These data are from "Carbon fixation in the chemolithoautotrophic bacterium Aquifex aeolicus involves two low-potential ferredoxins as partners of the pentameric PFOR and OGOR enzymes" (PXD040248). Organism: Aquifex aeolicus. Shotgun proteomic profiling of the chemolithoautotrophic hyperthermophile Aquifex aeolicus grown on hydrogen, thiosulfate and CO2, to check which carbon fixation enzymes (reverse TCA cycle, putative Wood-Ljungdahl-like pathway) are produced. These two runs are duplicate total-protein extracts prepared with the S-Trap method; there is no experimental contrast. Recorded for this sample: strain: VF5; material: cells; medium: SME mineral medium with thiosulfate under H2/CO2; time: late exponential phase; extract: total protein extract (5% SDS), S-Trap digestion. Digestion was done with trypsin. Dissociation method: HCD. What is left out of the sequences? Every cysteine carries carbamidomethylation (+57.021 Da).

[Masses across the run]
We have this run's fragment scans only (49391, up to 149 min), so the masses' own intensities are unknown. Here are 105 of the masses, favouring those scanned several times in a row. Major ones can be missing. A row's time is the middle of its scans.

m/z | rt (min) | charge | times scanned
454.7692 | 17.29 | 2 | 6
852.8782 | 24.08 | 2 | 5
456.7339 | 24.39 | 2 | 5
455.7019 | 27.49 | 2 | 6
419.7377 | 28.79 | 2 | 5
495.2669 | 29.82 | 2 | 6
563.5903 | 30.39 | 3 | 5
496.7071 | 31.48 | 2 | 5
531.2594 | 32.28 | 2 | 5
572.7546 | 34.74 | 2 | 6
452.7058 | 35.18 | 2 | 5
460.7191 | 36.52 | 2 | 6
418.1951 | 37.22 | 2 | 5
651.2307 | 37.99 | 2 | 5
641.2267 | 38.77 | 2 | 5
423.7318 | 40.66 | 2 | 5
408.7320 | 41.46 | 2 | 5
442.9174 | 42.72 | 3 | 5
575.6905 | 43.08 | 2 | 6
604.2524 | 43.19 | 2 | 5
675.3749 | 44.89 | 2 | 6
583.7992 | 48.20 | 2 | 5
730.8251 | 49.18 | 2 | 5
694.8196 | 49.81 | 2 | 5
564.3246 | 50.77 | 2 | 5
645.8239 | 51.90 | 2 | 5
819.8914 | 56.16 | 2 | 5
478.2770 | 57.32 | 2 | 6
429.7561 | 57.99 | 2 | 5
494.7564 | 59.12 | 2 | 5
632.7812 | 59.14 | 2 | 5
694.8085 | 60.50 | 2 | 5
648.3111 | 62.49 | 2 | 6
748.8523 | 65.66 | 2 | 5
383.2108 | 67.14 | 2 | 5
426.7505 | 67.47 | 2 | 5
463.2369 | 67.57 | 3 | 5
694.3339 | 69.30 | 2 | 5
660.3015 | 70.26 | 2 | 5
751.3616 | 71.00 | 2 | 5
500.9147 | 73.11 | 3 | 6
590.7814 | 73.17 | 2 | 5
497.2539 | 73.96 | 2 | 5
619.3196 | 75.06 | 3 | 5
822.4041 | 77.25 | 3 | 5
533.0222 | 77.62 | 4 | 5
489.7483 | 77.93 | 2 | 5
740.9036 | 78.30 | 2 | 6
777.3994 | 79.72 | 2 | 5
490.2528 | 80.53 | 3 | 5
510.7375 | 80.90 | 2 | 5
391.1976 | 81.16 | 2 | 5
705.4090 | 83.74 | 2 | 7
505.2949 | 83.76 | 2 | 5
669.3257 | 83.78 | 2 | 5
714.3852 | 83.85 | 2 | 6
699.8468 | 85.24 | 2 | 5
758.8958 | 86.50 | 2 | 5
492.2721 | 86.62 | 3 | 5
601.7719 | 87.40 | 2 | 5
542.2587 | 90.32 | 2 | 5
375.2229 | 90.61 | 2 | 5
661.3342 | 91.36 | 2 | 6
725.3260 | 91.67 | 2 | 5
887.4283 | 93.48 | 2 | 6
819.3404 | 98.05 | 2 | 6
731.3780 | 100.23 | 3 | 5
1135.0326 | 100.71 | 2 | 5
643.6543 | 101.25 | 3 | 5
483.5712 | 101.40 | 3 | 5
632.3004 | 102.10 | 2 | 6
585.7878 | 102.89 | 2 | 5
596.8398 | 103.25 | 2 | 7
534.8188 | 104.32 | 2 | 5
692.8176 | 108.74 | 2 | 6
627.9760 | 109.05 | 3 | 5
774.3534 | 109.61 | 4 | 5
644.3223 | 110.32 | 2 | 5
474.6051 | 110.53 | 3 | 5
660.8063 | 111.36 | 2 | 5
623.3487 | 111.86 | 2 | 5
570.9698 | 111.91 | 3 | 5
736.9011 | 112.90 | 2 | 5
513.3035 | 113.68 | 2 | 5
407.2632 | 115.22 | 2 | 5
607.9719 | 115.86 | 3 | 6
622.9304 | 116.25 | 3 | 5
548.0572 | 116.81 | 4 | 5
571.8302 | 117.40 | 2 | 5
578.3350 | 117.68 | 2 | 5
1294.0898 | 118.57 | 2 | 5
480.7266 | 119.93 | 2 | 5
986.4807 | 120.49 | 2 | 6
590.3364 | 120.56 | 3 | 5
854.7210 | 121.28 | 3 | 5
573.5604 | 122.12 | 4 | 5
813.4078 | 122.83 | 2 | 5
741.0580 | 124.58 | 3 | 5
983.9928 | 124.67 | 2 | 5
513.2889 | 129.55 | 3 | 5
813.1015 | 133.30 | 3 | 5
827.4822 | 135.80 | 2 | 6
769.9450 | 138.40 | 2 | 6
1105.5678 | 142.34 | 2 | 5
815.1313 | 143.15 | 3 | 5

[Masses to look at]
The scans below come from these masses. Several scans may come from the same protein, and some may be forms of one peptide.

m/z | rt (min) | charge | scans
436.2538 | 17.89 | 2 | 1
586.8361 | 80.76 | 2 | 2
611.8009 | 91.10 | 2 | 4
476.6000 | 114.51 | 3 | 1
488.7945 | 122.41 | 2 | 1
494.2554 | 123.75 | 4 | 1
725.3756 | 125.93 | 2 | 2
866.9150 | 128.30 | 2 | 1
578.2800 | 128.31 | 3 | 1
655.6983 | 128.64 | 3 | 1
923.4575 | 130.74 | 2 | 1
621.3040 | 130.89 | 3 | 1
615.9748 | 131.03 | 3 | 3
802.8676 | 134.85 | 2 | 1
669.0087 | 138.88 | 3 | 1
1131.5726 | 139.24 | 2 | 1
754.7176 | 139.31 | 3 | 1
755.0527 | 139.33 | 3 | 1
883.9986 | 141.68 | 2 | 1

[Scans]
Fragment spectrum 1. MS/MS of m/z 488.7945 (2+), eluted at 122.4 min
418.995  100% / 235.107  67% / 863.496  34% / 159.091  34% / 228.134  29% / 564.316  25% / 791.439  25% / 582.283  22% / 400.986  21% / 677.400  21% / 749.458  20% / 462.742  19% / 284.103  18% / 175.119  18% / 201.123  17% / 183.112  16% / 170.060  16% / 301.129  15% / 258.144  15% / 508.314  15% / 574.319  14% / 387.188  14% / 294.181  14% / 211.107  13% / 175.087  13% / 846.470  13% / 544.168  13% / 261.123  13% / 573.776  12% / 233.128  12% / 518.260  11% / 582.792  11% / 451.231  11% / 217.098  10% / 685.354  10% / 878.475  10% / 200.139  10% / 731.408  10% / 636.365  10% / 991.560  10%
Suggested sequence: INLQTLFK
Conf.: near certain, 99%
Assignments: 200.139 a2 | 211.107 b2-NH3 | 228.134 b2 | 294.181 y2 | 508.314 y4 | 636.365 y5 | 749.458 y6 | 846.470 y7-NH3 | 863.496 y7

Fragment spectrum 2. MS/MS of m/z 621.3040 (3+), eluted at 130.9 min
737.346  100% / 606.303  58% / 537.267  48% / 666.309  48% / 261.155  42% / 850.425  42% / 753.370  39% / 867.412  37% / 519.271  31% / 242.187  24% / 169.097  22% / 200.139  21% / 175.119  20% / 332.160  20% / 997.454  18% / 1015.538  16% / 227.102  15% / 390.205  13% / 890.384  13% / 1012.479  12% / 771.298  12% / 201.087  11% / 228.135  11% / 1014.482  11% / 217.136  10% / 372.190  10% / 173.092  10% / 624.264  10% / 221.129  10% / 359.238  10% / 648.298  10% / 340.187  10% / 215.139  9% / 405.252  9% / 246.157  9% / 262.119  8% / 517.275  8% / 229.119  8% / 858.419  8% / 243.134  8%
Suggested sequence: IKPAYYEM(+15.99)LAEFEGGK
Conf.: near certain, 99%
Assignments: 169.097 int PA | 173.092 int AE-CO | 201.087 int AE | 242.187 b2 | 261.155 y3 | 332.160 int PAY | 372.190 y4-H2O | 537.267 y5 | 624.264 int PAYYE | 648.298 y6-H2O | 666.309 y6 | 737.346 y7 | 771.298 int PAYYEM(+15.99) | 850.425 y8 | 1012.479 b8

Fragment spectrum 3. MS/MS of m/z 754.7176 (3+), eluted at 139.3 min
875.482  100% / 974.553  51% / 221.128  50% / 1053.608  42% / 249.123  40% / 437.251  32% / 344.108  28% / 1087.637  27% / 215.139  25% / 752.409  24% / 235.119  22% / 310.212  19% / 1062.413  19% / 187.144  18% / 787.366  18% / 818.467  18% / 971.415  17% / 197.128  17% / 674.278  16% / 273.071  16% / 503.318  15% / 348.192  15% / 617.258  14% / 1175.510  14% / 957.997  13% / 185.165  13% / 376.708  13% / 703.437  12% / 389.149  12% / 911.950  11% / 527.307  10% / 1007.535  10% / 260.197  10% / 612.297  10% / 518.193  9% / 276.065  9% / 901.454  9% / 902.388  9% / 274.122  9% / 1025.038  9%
Suggested sequence: LCDEVGIDCILVGDSLGTVVK
Conf.: near certain, 99%
Assignments: 215.139 y4-NH3²⁺ | 274.122 b2 | 276.065 int CD | 389.149 b3 | 503.318 y5 | 518.193 b4 | 617.258 b5 | 674.278 b6 | 703.437 y7 | 787.366 b7 | 818.467 y8 | 875.482 y9 | 902.388 b8 | 974.553 y10 | 1062.413 b9 | 1087.637 y11 | 1175.510 b10

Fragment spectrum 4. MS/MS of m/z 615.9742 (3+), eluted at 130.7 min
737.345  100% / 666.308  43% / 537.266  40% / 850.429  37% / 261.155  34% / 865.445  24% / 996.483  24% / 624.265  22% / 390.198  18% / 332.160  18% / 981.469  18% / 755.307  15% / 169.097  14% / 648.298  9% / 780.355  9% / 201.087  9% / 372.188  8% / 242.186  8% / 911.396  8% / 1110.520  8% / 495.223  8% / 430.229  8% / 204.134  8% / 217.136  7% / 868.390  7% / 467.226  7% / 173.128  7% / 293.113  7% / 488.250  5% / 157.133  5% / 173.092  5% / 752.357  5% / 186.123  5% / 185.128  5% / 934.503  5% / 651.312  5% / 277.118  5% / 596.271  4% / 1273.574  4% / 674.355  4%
Relative to scan 2, this peptide measures about 15.99 Da lighter. Shared peaks include scan 2's b2, y3, y5, y6, y7 and y8. Moved by the same mass: that scan's b8 to 996.483.
Suggested sequence: IKPAYYEMLAEFEGGK
Conf.: near certain, 99%
Assignments: 157.133 int LA-CO | 169.097 int PA | 173.092 int AE-CO | 185.128 int LA | 186.123 y2-H2O | 201.087 int AE | 204.134 y2 | 242.186 b2 | 261.155 y3 | 277.118 int EF | 293.113 int YE | 332.160 int PAY | 372.188 y4-H2O | 390.198 y4 | 495.223 int PAYY | 537.266 y5 | 624.265 int PAYYE | 648.298 y6-H2O | 666.308 y6 | 737.345 y7 | 755.307 int PAYYEM | 850.429 y8 | 865.445 b7 | 981.469 y9 | 996.483 b8 | 1110.520 y10 | 1273.574 y11

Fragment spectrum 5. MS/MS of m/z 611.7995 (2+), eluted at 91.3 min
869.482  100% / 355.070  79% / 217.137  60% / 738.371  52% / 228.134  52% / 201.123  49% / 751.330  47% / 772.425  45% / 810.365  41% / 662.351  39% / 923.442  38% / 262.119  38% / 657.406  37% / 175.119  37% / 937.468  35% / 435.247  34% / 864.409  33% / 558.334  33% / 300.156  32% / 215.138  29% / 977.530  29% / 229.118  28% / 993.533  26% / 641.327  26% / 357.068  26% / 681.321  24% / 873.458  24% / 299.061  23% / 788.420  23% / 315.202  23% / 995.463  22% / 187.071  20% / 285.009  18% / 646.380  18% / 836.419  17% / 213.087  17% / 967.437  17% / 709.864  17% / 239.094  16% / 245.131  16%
Suggested sequence: DALLEGSFNEK
Conf.: very likely, 90%
Assignments: 187.071 b2 | 300.156 b3 | 681.321 y6 | 810.365 y7 | 923.442 y8

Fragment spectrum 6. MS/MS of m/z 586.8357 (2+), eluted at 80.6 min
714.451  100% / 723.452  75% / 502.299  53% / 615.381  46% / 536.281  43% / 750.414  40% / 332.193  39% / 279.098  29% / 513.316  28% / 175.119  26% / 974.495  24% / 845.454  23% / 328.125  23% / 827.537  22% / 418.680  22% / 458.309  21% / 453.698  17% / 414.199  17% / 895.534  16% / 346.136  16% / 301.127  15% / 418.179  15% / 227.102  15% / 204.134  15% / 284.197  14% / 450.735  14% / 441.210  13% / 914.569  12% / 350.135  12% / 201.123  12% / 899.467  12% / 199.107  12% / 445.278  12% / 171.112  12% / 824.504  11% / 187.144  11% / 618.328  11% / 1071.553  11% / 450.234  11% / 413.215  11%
Suggested sequence: GSNSIVIGIGAGK
Conf.: near certain, 99%
Assignments: 204.134 y2 | 284.197 int IGI | 328.125 b4-H2O | 332.193 y4 | 346.136 b4 | 441.210 b5-H2O | 445.278 y5 | 502.299 y6 | 615.381 y7 | 714.451 y8 | 827.537 y9 | 914.569 y10

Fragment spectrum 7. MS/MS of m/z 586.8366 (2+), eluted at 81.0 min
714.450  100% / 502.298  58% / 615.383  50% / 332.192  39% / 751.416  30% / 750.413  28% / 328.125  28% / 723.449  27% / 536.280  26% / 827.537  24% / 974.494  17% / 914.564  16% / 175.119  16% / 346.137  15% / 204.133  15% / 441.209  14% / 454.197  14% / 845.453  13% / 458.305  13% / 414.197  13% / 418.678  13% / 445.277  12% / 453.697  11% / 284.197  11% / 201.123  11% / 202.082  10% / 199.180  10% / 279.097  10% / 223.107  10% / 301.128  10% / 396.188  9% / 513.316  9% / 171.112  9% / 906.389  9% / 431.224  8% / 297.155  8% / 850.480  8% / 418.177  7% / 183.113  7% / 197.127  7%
Same precursor as scan 6 and at about the same time. The peaks in common include that scan's y2, y4, y5, y6, y7, y8, y9 and y10.
Suggested sequence: GSNSIVIGIGAGK
Conf.: near certain, 99%
Assignments: 171.112 int IG | 183.113 int SI-H2O | 201.123 int SI | 202.082 int SN | 204.133 y2 | 284.197 int IGI | 328.125 b4-H2O | 332.192 y4 | 346.137 b4 | 441.209 b5-H2O | 445.277 y5 | 502.298 y6 | 615.383 y7 | 714.450 y8 | 827.537 y9 | 914.564 y10

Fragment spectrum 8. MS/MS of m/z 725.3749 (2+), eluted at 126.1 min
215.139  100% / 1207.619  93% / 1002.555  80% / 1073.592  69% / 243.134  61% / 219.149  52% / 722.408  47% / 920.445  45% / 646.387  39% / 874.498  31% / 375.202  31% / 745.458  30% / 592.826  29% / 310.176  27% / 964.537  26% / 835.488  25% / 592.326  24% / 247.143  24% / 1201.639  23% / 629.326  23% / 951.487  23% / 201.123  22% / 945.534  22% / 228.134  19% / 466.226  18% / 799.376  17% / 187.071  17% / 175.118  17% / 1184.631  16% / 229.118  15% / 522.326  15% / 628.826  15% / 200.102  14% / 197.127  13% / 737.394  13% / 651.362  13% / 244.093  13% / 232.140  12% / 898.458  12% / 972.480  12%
Suggested sequence: LEGGEEIAELVYK
Conf.: near certain, 99%
Assignments: 215.139 a2 | 243.134 b2 | 244.093 int EGG | 310.176 y2 | 522.326 y4 | 651.362 y5 | 722.408 y6 | 799.376 b8 | 835.488 y7 | 964.537 y8 | 1207.619 y11
Another precursor seems to contribute: FVQAGAEVSTLLGR [z=2] - 175.118 y1 | 232.140 y2 | 247.143 b2 | 375.202 b3 | 646.387 y6 | 745.458 y7 | 874.498 y8 | 945.534 y9 | 1002.555 y10 | 1073.592 y11

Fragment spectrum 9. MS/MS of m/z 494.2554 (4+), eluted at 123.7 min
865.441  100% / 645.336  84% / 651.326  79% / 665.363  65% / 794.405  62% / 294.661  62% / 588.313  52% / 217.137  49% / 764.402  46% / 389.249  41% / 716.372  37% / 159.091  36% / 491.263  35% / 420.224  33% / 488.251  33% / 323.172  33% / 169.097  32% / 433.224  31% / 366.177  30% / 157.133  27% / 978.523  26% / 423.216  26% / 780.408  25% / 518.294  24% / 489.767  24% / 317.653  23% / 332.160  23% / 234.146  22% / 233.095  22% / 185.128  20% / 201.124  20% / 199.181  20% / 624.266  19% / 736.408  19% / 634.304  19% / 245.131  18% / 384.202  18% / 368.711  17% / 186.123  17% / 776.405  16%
Against scan 4, the neutral mass is about 128.09 Da heavier. Recurring here: scan 4's b7. Moved by the same mass: scan 4's y3 to 389.249 (y4 here), y4 to 518.294 (y5 here), y5 to 665.363 (y6 here), y6 to 794.405 (y7 here), y8 to 978.523 (y9 here).
Suggested sequence: IKPAYYEMLAEFEGGKK
Conf.: very likely, 90%
Assignments: 332.160 int PAY | 368.711 b6²⁺ | 389.249 y4 | 433.224 b7²⁺ | 489.767 y9²⁺ | 518.294 y5 | 624.266 int PAYYE | 665.363 y6 | 736.408 b6 | 776.405 y7-H2O | 794.405 y7 | 865.441 b7 | 978.523 y9
Another precursor seems to contribute: WVHLDIAGPAWSK [z=3] - 234.146 y2 | 420.224 y3 | 423.216 b3 | 491.263 y4 | 588.313 y5 | 645.336 y6 | 651.326 b5 | 716.372 y7

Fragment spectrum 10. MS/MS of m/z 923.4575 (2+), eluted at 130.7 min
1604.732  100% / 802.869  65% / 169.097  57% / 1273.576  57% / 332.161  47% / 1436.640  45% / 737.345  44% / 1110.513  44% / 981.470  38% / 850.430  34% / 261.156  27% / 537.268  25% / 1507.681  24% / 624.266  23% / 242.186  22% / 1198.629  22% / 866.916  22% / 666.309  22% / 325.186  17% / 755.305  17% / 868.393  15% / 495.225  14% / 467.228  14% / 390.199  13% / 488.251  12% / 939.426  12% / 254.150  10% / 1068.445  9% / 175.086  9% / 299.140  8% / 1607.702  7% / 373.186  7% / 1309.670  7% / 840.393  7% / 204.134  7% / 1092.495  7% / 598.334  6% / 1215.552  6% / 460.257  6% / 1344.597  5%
Same neutral mass as scan 4, at another charge and at about the same time. The peaks in common include that scan's y4, y5, y6, y7, y8, y9, y10 and y11.
Suggested sequence: IKPAYYEMLAEFEGGK
Conf.: near certain, 99%
Assignments: 169.097 int PA | 204.134 y2 | 242.186 b2 | 261.156 y3 | 332.161 int PAY | 390.199 y4 | 460.257 int KPAY | 495.225 int PAYY | 537.268 y5 | 624.266 int PAYYE | 666.309 y6 | 737.345 y7 | 755.305 int PAYYEM | 802.869 y14²⁺ | 850.430 y8 | 866.916 y15²⁺ | 981.470 y9 | 1092.495 y10-H2O | 1110.513 y10 | 1273.576 y11 | 1436.640 y12 | 1507.681 y13 | 1604.732 y14

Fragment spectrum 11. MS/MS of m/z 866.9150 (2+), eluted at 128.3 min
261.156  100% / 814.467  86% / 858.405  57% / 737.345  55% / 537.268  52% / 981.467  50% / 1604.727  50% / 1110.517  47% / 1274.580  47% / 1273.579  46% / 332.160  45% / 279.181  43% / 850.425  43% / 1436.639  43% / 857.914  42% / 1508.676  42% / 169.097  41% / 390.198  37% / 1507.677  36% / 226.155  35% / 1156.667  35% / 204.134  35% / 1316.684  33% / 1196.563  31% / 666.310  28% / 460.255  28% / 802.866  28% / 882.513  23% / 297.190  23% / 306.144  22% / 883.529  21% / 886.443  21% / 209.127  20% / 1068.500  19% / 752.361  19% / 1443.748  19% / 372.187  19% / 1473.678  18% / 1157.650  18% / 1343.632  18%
Relative to scan 10, this peptide measures about 113.09 Da lighter. The peaks in common include scan 10's y8, y9, y10, y11, y12, y13, y14 and y14²⁺.
Suggested sequence: KPAYYEMLAEFEGGK
Conf.: near certain, 99%
Assignments: 169.097 int PA | 204.134 y2 | 209.127 b2-NH3 | 226.155 b2 | 261.156 y3 | 279.181 b3-H2O | 297.190 b3 | 332.160 int PAY | 372.187 y4-H2O | 390.198 y4 | 460.255 b4 | 537.268 y5 | 666.310 y6 | 737.345 y7 | 752.361 b6 | 802.866 y14²⁺ | 850.425 y8 | 857.914 parent-H2O²⁺ | 858.405 parent-NH3²⁺ | 981.467 y9 | 1110.517 y10 | 1196.563 b10 | 1273.579 y11 | 1274.580 y11+i | 1343.632 b11 | 1436.639 y12 | 1507.677 y13 | 1508.676 y13+i | 1604.727 y14

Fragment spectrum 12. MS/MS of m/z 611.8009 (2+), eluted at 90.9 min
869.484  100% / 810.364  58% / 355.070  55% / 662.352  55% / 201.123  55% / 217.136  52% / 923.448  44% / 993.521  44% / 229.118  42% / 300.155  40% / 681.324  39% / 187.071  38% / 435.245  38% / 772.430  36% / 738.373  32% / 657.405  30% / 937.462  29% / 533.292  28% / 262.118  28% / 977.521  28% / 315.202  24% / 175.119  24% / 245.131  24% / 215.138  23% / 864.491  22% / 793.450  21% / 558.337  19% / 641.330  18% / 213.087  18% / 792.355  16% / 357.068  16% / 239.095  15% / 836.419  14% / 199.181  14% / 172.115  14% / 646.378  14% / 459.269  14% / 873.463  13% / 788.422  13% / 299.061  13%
Same precursor as scan 5 and at about the same time. Recurring here: scan 5's b2, b3, y6, y7 and y8.
Suggested sequence: DALLEGSFNEK
Conf.: very likely, 90%
Assignments: 187.071 b2 | 300.155 b3 | 681.324 y6 | 792.355 y7-H2O | 810.364 y7 | 923.448 y8
Another precursor seems to contribute: VEEAFISEGIK [z=2] - 229.118 b2 | 533.292 y5 | 646.378 y6 | 793.450 y7 | 993.521 y9

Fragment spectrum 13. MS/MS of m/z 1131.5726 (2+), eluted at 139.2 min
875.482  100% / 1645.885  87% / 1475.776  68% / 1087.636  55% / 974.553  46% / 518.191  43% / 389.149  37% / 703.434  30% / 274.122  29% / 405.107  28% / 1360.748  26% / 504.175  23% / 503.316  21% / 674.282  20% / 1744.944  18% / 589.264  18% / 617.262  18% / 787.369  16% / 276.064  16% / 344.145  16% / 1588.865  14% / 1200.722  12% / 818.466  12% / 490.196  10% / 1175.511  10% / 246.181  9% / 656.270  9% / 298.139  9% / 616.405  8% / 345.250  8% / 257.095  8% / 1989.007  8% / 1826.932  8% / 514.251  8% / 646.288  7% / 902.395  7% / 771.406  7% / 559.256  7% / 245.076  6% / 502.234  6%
Same neutral mass as scan 3, in a different charge state and at about the same time. The peaks in common include scan 3's b8, b10, y5, y7, y8, y9, y10 and y11.
Suggested sequence: LCDEVGIDCILVGDSLGTVVK
Conf.: near certain, 99%
Assignments: 245.076 int DE | 246.181 y2 | 274.122 b2 | 276.064 int CD | 344.145 int DEV | 345.250 y3 | 389.149 b3 | 405.107 int CDE | 490.196 a4 | 502.234 int IDCI | 503.316 y5 | 504.175 int CDEV | 518.191 b4 | 589.264 a5 | 616.405 y6 | 617.262 b5 | 646.288 a6 | 656.270 b6-H2O | 674.282 b6 | 703.434 y7 | 787.369 b7 | 818.466 y8 | 875.482 y9 | 902.395 b8 | 974.553 y10 | 1087.636 y11 | 1175.511 b10 | 1200.722 y12 | 1360.748 y13 | 1475.776 y14 | 1588.865 y15 | 1645.885 y16 | 1744.944 y17 | 1989.007 y19

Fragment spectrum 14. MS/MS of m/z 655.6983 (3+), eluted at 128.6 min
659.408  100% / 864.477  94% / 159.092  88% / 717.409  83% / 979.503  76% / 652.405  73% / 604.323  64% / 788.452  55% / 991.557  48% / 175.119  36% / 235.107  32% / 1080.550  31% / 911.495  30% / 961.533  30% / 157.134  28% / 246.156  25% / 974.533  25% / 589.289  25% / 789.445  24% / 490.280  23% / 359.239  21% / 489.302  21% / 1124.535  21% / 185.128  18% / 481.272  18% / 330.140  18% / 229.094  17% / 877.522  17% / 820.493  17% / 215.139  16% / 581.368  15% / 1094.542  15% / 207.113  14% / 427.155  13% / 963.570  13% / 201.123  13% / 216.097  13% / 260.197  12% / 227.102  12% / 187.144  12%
Suggested sequence: KPEILAPAGNWEGLSAALK
Conf.: near certain, 99%
Assignments: 159.092 immonium W | 260.197 y2 | 489.302 y5 | 581.368 b5 | 652.405 b6 | 659.408 y7 | 788.452 y8 | 820.493 b8 | 877.522 b9 | 963.570 a10 | 974.533 y9 | 991.557 b10

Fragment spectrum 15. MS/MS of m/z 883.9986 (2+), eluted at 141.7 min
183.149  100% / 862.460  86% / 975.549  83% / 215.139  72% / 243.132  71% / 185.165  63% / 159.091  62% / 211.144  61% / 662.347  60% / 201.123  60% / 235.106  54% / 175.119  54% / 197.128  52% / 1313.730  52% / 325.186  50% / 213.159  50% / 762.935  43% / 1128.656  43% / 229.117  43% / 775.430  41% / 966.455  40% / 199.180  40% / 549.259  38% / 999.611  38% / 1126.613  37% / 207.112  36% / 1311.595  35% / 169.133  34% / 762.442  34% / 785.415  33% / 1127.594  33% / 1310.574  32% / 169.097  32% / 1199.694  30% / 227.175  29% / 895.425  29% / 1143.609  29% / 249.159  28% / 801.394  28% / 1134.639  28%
Suggested sequence: ELPLNAEVEIEIVAVK with an M+1 precursor
Conf.: likely, 75%
Lower-ranked matches: something else - long shot, 25%
Assignments: 215.139 a2 | 243.132 b2 | 762.442 y14²⁺ | 999.611 y9 | 1128.656 y10 | 1199.694 y11 | 1313.730 y12

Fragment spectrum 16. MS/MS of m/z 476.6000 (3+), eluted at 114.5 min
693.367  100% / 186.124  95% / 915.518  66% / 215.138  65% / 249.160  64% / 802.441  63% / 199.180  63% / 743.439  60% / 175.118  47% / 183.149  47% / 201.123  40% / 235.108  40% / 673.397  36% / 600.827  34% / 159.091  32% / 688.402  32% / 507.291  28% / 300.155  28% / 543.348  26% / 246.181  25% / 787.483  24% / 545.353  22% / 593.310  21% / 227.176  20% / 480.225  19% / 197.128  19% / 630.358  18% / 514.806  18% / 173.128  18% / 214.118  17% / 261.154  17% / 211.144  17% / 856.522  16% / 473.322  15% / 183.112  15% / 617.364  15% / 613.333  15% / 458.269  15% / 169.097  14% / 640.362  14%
Suggested sequence: NVDAILEEAGLKR
Conf.: near certain, 99%
Assignments: 175.118 y1 | 186.124 a2 | 214.118 b2 | 300.155 int DAI | 458.269 y8²⁺ | 473.322 y4 | 514.806 y9²⁺ | 673.397 y6 | 802.441 y7 | 915.518 y8

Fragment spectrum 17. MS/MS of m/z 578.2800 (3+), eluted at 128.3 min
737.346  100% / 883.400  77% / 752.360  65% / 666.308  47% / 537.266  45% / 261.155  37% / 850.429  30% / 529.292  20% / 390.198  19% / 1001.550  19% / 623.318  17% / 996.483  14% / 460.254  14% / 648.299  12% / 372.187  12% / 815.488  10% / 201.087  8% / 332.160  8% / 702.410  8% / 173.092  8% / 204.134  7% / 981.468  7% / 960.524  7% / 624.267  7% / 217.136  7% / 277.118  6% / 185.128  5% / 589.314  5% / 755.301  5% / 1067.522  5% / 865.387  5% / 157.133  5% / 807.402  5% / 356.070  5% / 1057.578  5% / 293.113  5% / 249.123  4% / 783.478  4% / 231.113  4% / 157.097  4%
Same neutral mass as scan 11, at another charge and at about the same time. Shared peaks include scan 11's y2, y3, y4, y5, y6, y7, y8 and y9.
Suggested sequence: KPAYYEMLAEFEGGK
Conf.: near certain, 99%
Assignments: 157.133 int LA-CO | 173.092 int AE-CO | 185.128 int LA | 201.087 int AE | 204.134 y2 | 249.123 int EF-CO | 261.155 y3 | 277.118 int EF | 293.113 int YE | 332.160 int PAY | 372.187 y4-H2O | 390.198 y4 | 460.254 b4 | 537.266 y5 | 623.318 b5 | 624.267 int PAYYE | 648.299 y6-H2O | 666.308 y6 | 737.346 y7 | 752.360 b6 | 755.301 int PAYYEM | 850.429 y8 | 865.387 b7-H2O | 883.400 b7 | 981.468 y9 | 996.483 b8 | 1067.522 b9

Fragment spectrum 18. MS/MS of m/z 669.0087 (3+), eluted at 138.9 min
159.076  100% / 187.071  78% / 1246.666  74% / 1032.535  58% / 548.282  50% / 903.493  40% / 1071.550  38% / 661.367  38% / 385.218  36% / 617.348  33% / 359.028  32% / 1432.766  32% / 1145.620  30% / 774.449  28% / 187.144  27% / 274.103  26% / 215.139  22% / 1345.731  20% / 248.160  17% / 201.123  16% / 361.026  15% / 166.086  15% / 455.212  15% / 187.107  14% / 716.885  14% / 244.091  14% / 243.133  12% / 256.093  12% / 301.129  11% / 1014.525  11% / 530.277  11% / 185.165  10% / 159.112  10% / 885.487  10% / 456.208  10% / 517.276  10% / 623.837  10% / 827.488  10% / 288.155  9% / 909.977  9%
Suggested sequence: GEGDTLSVTLEEIIYHTK
Conf.: near certain, 99%
Assignments: 159.076 a2 | 159.112 int SV-CO | 187.071 b2 | 187.107 int SV | 187.144 int TL-CO | 201.123 int LS | 215.139 int TL | 243.133 int LE | 244.091 b3 | 248.160 y2 | 256.093 int GDT-H2O | 274.103 int GDT | 288.155 int SVT | 301.129 int YH | 385.218 y3 | 530.277 y4-H2O | 548.282 y4 | 623.837 y10²⁺ | 661.367 y5 | 716.885 y12²⁺ | 774.449 y6 | 885.487 y7-H2O | 903.493 y7 | 909.977 y16²⁺ | 1014.525 y8-H2O | 1032.535 y8 | 1145.620 y9 | 1246.666 y10 | 1345.731 y11 | 1432.766 y12

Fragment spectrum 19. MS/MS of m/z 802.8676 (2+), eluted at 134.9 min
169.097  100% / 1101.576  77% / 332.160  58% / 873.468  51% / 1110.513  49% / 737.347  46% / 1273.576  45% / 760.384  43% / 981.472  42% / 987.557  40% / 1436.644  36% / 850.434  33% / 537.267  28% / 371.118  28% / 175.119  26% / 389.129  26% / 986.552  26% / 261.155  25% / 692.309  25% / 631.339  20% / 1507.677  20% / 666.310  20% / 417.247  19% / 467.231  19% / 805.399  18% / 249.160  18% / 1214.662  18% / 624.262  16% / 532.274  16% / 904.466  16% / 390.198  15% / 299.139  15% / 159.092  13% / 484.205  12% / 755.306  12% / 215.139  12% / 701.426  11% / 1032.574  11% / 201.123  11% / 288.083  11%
Against scan 11, this peptide measures about 128.09 Da lighter. Shared peaks include scan 11's y6, y7, y8, y9, y10, y11, y12 and y13. Shifted by that mass: that scan's b3 to 169.097 (b2 here), b4 to 332.160 (b3 here), b6 to 624.262 (b5 here).
Suggested sequence: PAYYEMLAEFEGGK
Conf.: near certain, 99%
Assignments: 169.097 b2 | 261.155 y3 | 332.160 b3 | 390.198 y4 | 537.267 y5 | 624.262 b5 | 666.310 y6 | 737.347 y7 | 755.306 b6 | 850.434 y8 | 981.472 y9 | 1110.513 y10 | 1273.576 y11 | 1436.644 y12 | 1507.677 y13

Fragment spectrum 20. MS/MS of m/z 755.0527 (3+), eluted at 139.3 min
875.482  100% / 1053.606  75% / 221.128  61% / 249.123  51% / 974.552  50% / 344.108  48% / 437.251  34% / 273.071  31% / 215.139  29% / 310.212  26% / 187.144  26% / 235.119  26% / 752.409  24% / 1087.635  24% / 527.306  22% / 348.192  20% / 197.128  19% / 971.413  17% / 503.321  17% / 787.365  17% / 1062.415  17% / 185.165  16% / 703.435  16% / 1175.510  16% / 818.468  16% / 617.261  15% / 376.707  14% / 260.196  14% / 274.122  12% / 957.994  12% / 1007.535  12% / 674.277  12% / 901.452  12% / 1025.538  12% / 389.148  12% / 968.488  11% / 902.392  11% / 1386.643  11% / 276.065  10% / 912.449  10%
Suggested sequence: LCDEVGIDCILVGDSLGTVVK with an M+1 precursor
Conf.: near certain, 99%
Assignments: 215.139 y4-NH3²⁺ | 274.122 b2 | 389.148 b3 | 503.321 y5 | 617.261 b5 | 674.277 b6 | 703.435 y7 | 787.365 b7 | 818.468 y8 | 875.482 y9 | 902.392 b8 | 974.552 y10 | 1062.415 b9 | 1087.635 y11 | 1175.510 b10

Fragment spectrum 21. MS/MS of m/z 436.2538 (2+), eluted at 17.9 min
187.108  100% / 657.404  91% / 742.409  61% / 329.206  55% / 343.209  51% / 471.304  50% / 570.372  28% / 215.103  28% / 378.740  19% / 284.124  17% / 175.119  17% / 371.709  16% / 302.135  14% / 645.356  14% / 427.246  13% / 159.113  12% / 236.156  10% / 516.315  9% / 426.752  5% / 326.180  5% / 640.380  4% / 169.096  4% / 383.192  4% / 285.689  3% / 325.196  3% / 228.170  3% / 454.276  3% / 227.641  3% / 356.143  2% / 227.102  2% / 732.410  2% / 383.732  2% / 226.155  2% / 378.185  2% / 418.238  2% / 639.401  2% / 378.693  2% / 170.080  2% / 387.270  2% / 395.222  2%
Suggested sequence: DVSVKPAR
Conf.: near certain, 99%
Assignments: 169.096 int PA | 175.119 y1 | 187.108 a2 | 215.103 b2 | 227.641 y4-NH3²⁺ | 228.170 int VK | 236.156 y4²⁺ | 284.124 b3-H2O | 285.689 y5²⁺ | 302.135 b3 | 325.196 y3-H2O | 326.180 y3-NH3 | 329.206 y6²⁺ | 343.209 y3 | 378.740 y7²⁺ | 383.192 b4-H2O | 427.246 parent-H2O²⁺ | 454.276 y4-NH3 | 471.304 y4 | 570.372 y5 | 640.380 y6-NH3 | 657.404 y6
Another precursor seems to contribute: KPEEIVR [z=2] - 226.155 b2 | 387.270 y3 | 516.315 y4 | 645.356 y5 | 742.409 y6

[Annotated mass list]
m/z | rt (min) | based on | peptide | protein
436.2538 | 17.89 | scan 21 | DVSVKPAR | aq_364
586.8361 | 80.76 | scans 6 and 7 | GSNSIVIGIGAGK | panB
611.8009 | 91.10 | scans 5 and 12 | DALLEGSFNEK | col
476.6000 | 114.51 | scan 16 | NVDAILEEAGLKR | aq_364
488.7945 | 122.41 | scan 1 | INLQTLFK | panB
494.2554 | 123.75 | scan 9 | IKPAYYEMLAEFEGGKK | rpmE
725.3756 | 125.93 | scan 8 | LEGGEEIAELVYK | panB
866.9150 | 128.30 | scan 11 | KPAYYEMLAEFEGGK | rpmE
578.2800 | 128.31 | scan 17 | KPAYYEMLAEFEGGK | rpmE
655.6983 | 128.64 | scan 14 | KPEILAPAGNWEGLSAALK | col
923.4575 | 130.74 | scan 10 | IKPAYYEMLAEFEGGK | rpmE
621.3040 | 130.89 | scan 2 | IKPAYYEM(+15.99)LAEFEGGK | rpmE
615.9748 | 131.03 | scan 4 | IKPAYYEMLAEFEGGK | rpmE
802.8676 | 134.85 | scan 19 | PAYYEMLAEFEGGK | rpmE
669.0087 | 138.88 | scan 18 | GEGDTLSVTLEEIIYHTK | panB
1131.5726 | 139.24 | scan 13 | LCDEVGIDCILVGDSLGTVVK | panB
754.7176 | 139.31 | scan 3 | LCDEVGIDCILVGDSLGTVVK | panB
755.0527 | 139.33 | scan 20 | LCDEVGIDCILVGDSLGTVVK with an M+1 precursor | panB
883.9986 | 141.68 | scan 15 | ELPLNAEVEIEIVAVK with an M+1 precursor (uncertain) | aq_364, if the peptide is right

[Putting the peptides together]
- Scans 1, 3, 6, 7, 8, 13, 18 and 20: 5 peptides of 3-methyl-2-oxobutanoate hydroxymethyltransferase (panB, O67783). These scans cover residues 3-10, 31-69, 114-126 and 195-207 of its 265 residues.
- Scans 2, 4, 9, 10, 11, 17 and 19: 4 peptides of Large ribosomal subunit protein bL31 (rpmE, P58413). These scans cover residues 50-66 of its 68 residues.
- Scans 5, 12 and 14: 2 peptides of Collagenase (col, O67129). These scans cover residues 3-21 and 266-276 of its 409 residues.
- Scans 16 and 21: 2 peptides of RutC family protein aq_364 (aq_364, O66689). These scans cover residues 55-67 and 96-103 of its 125 residues. Scan 15 may belong here too.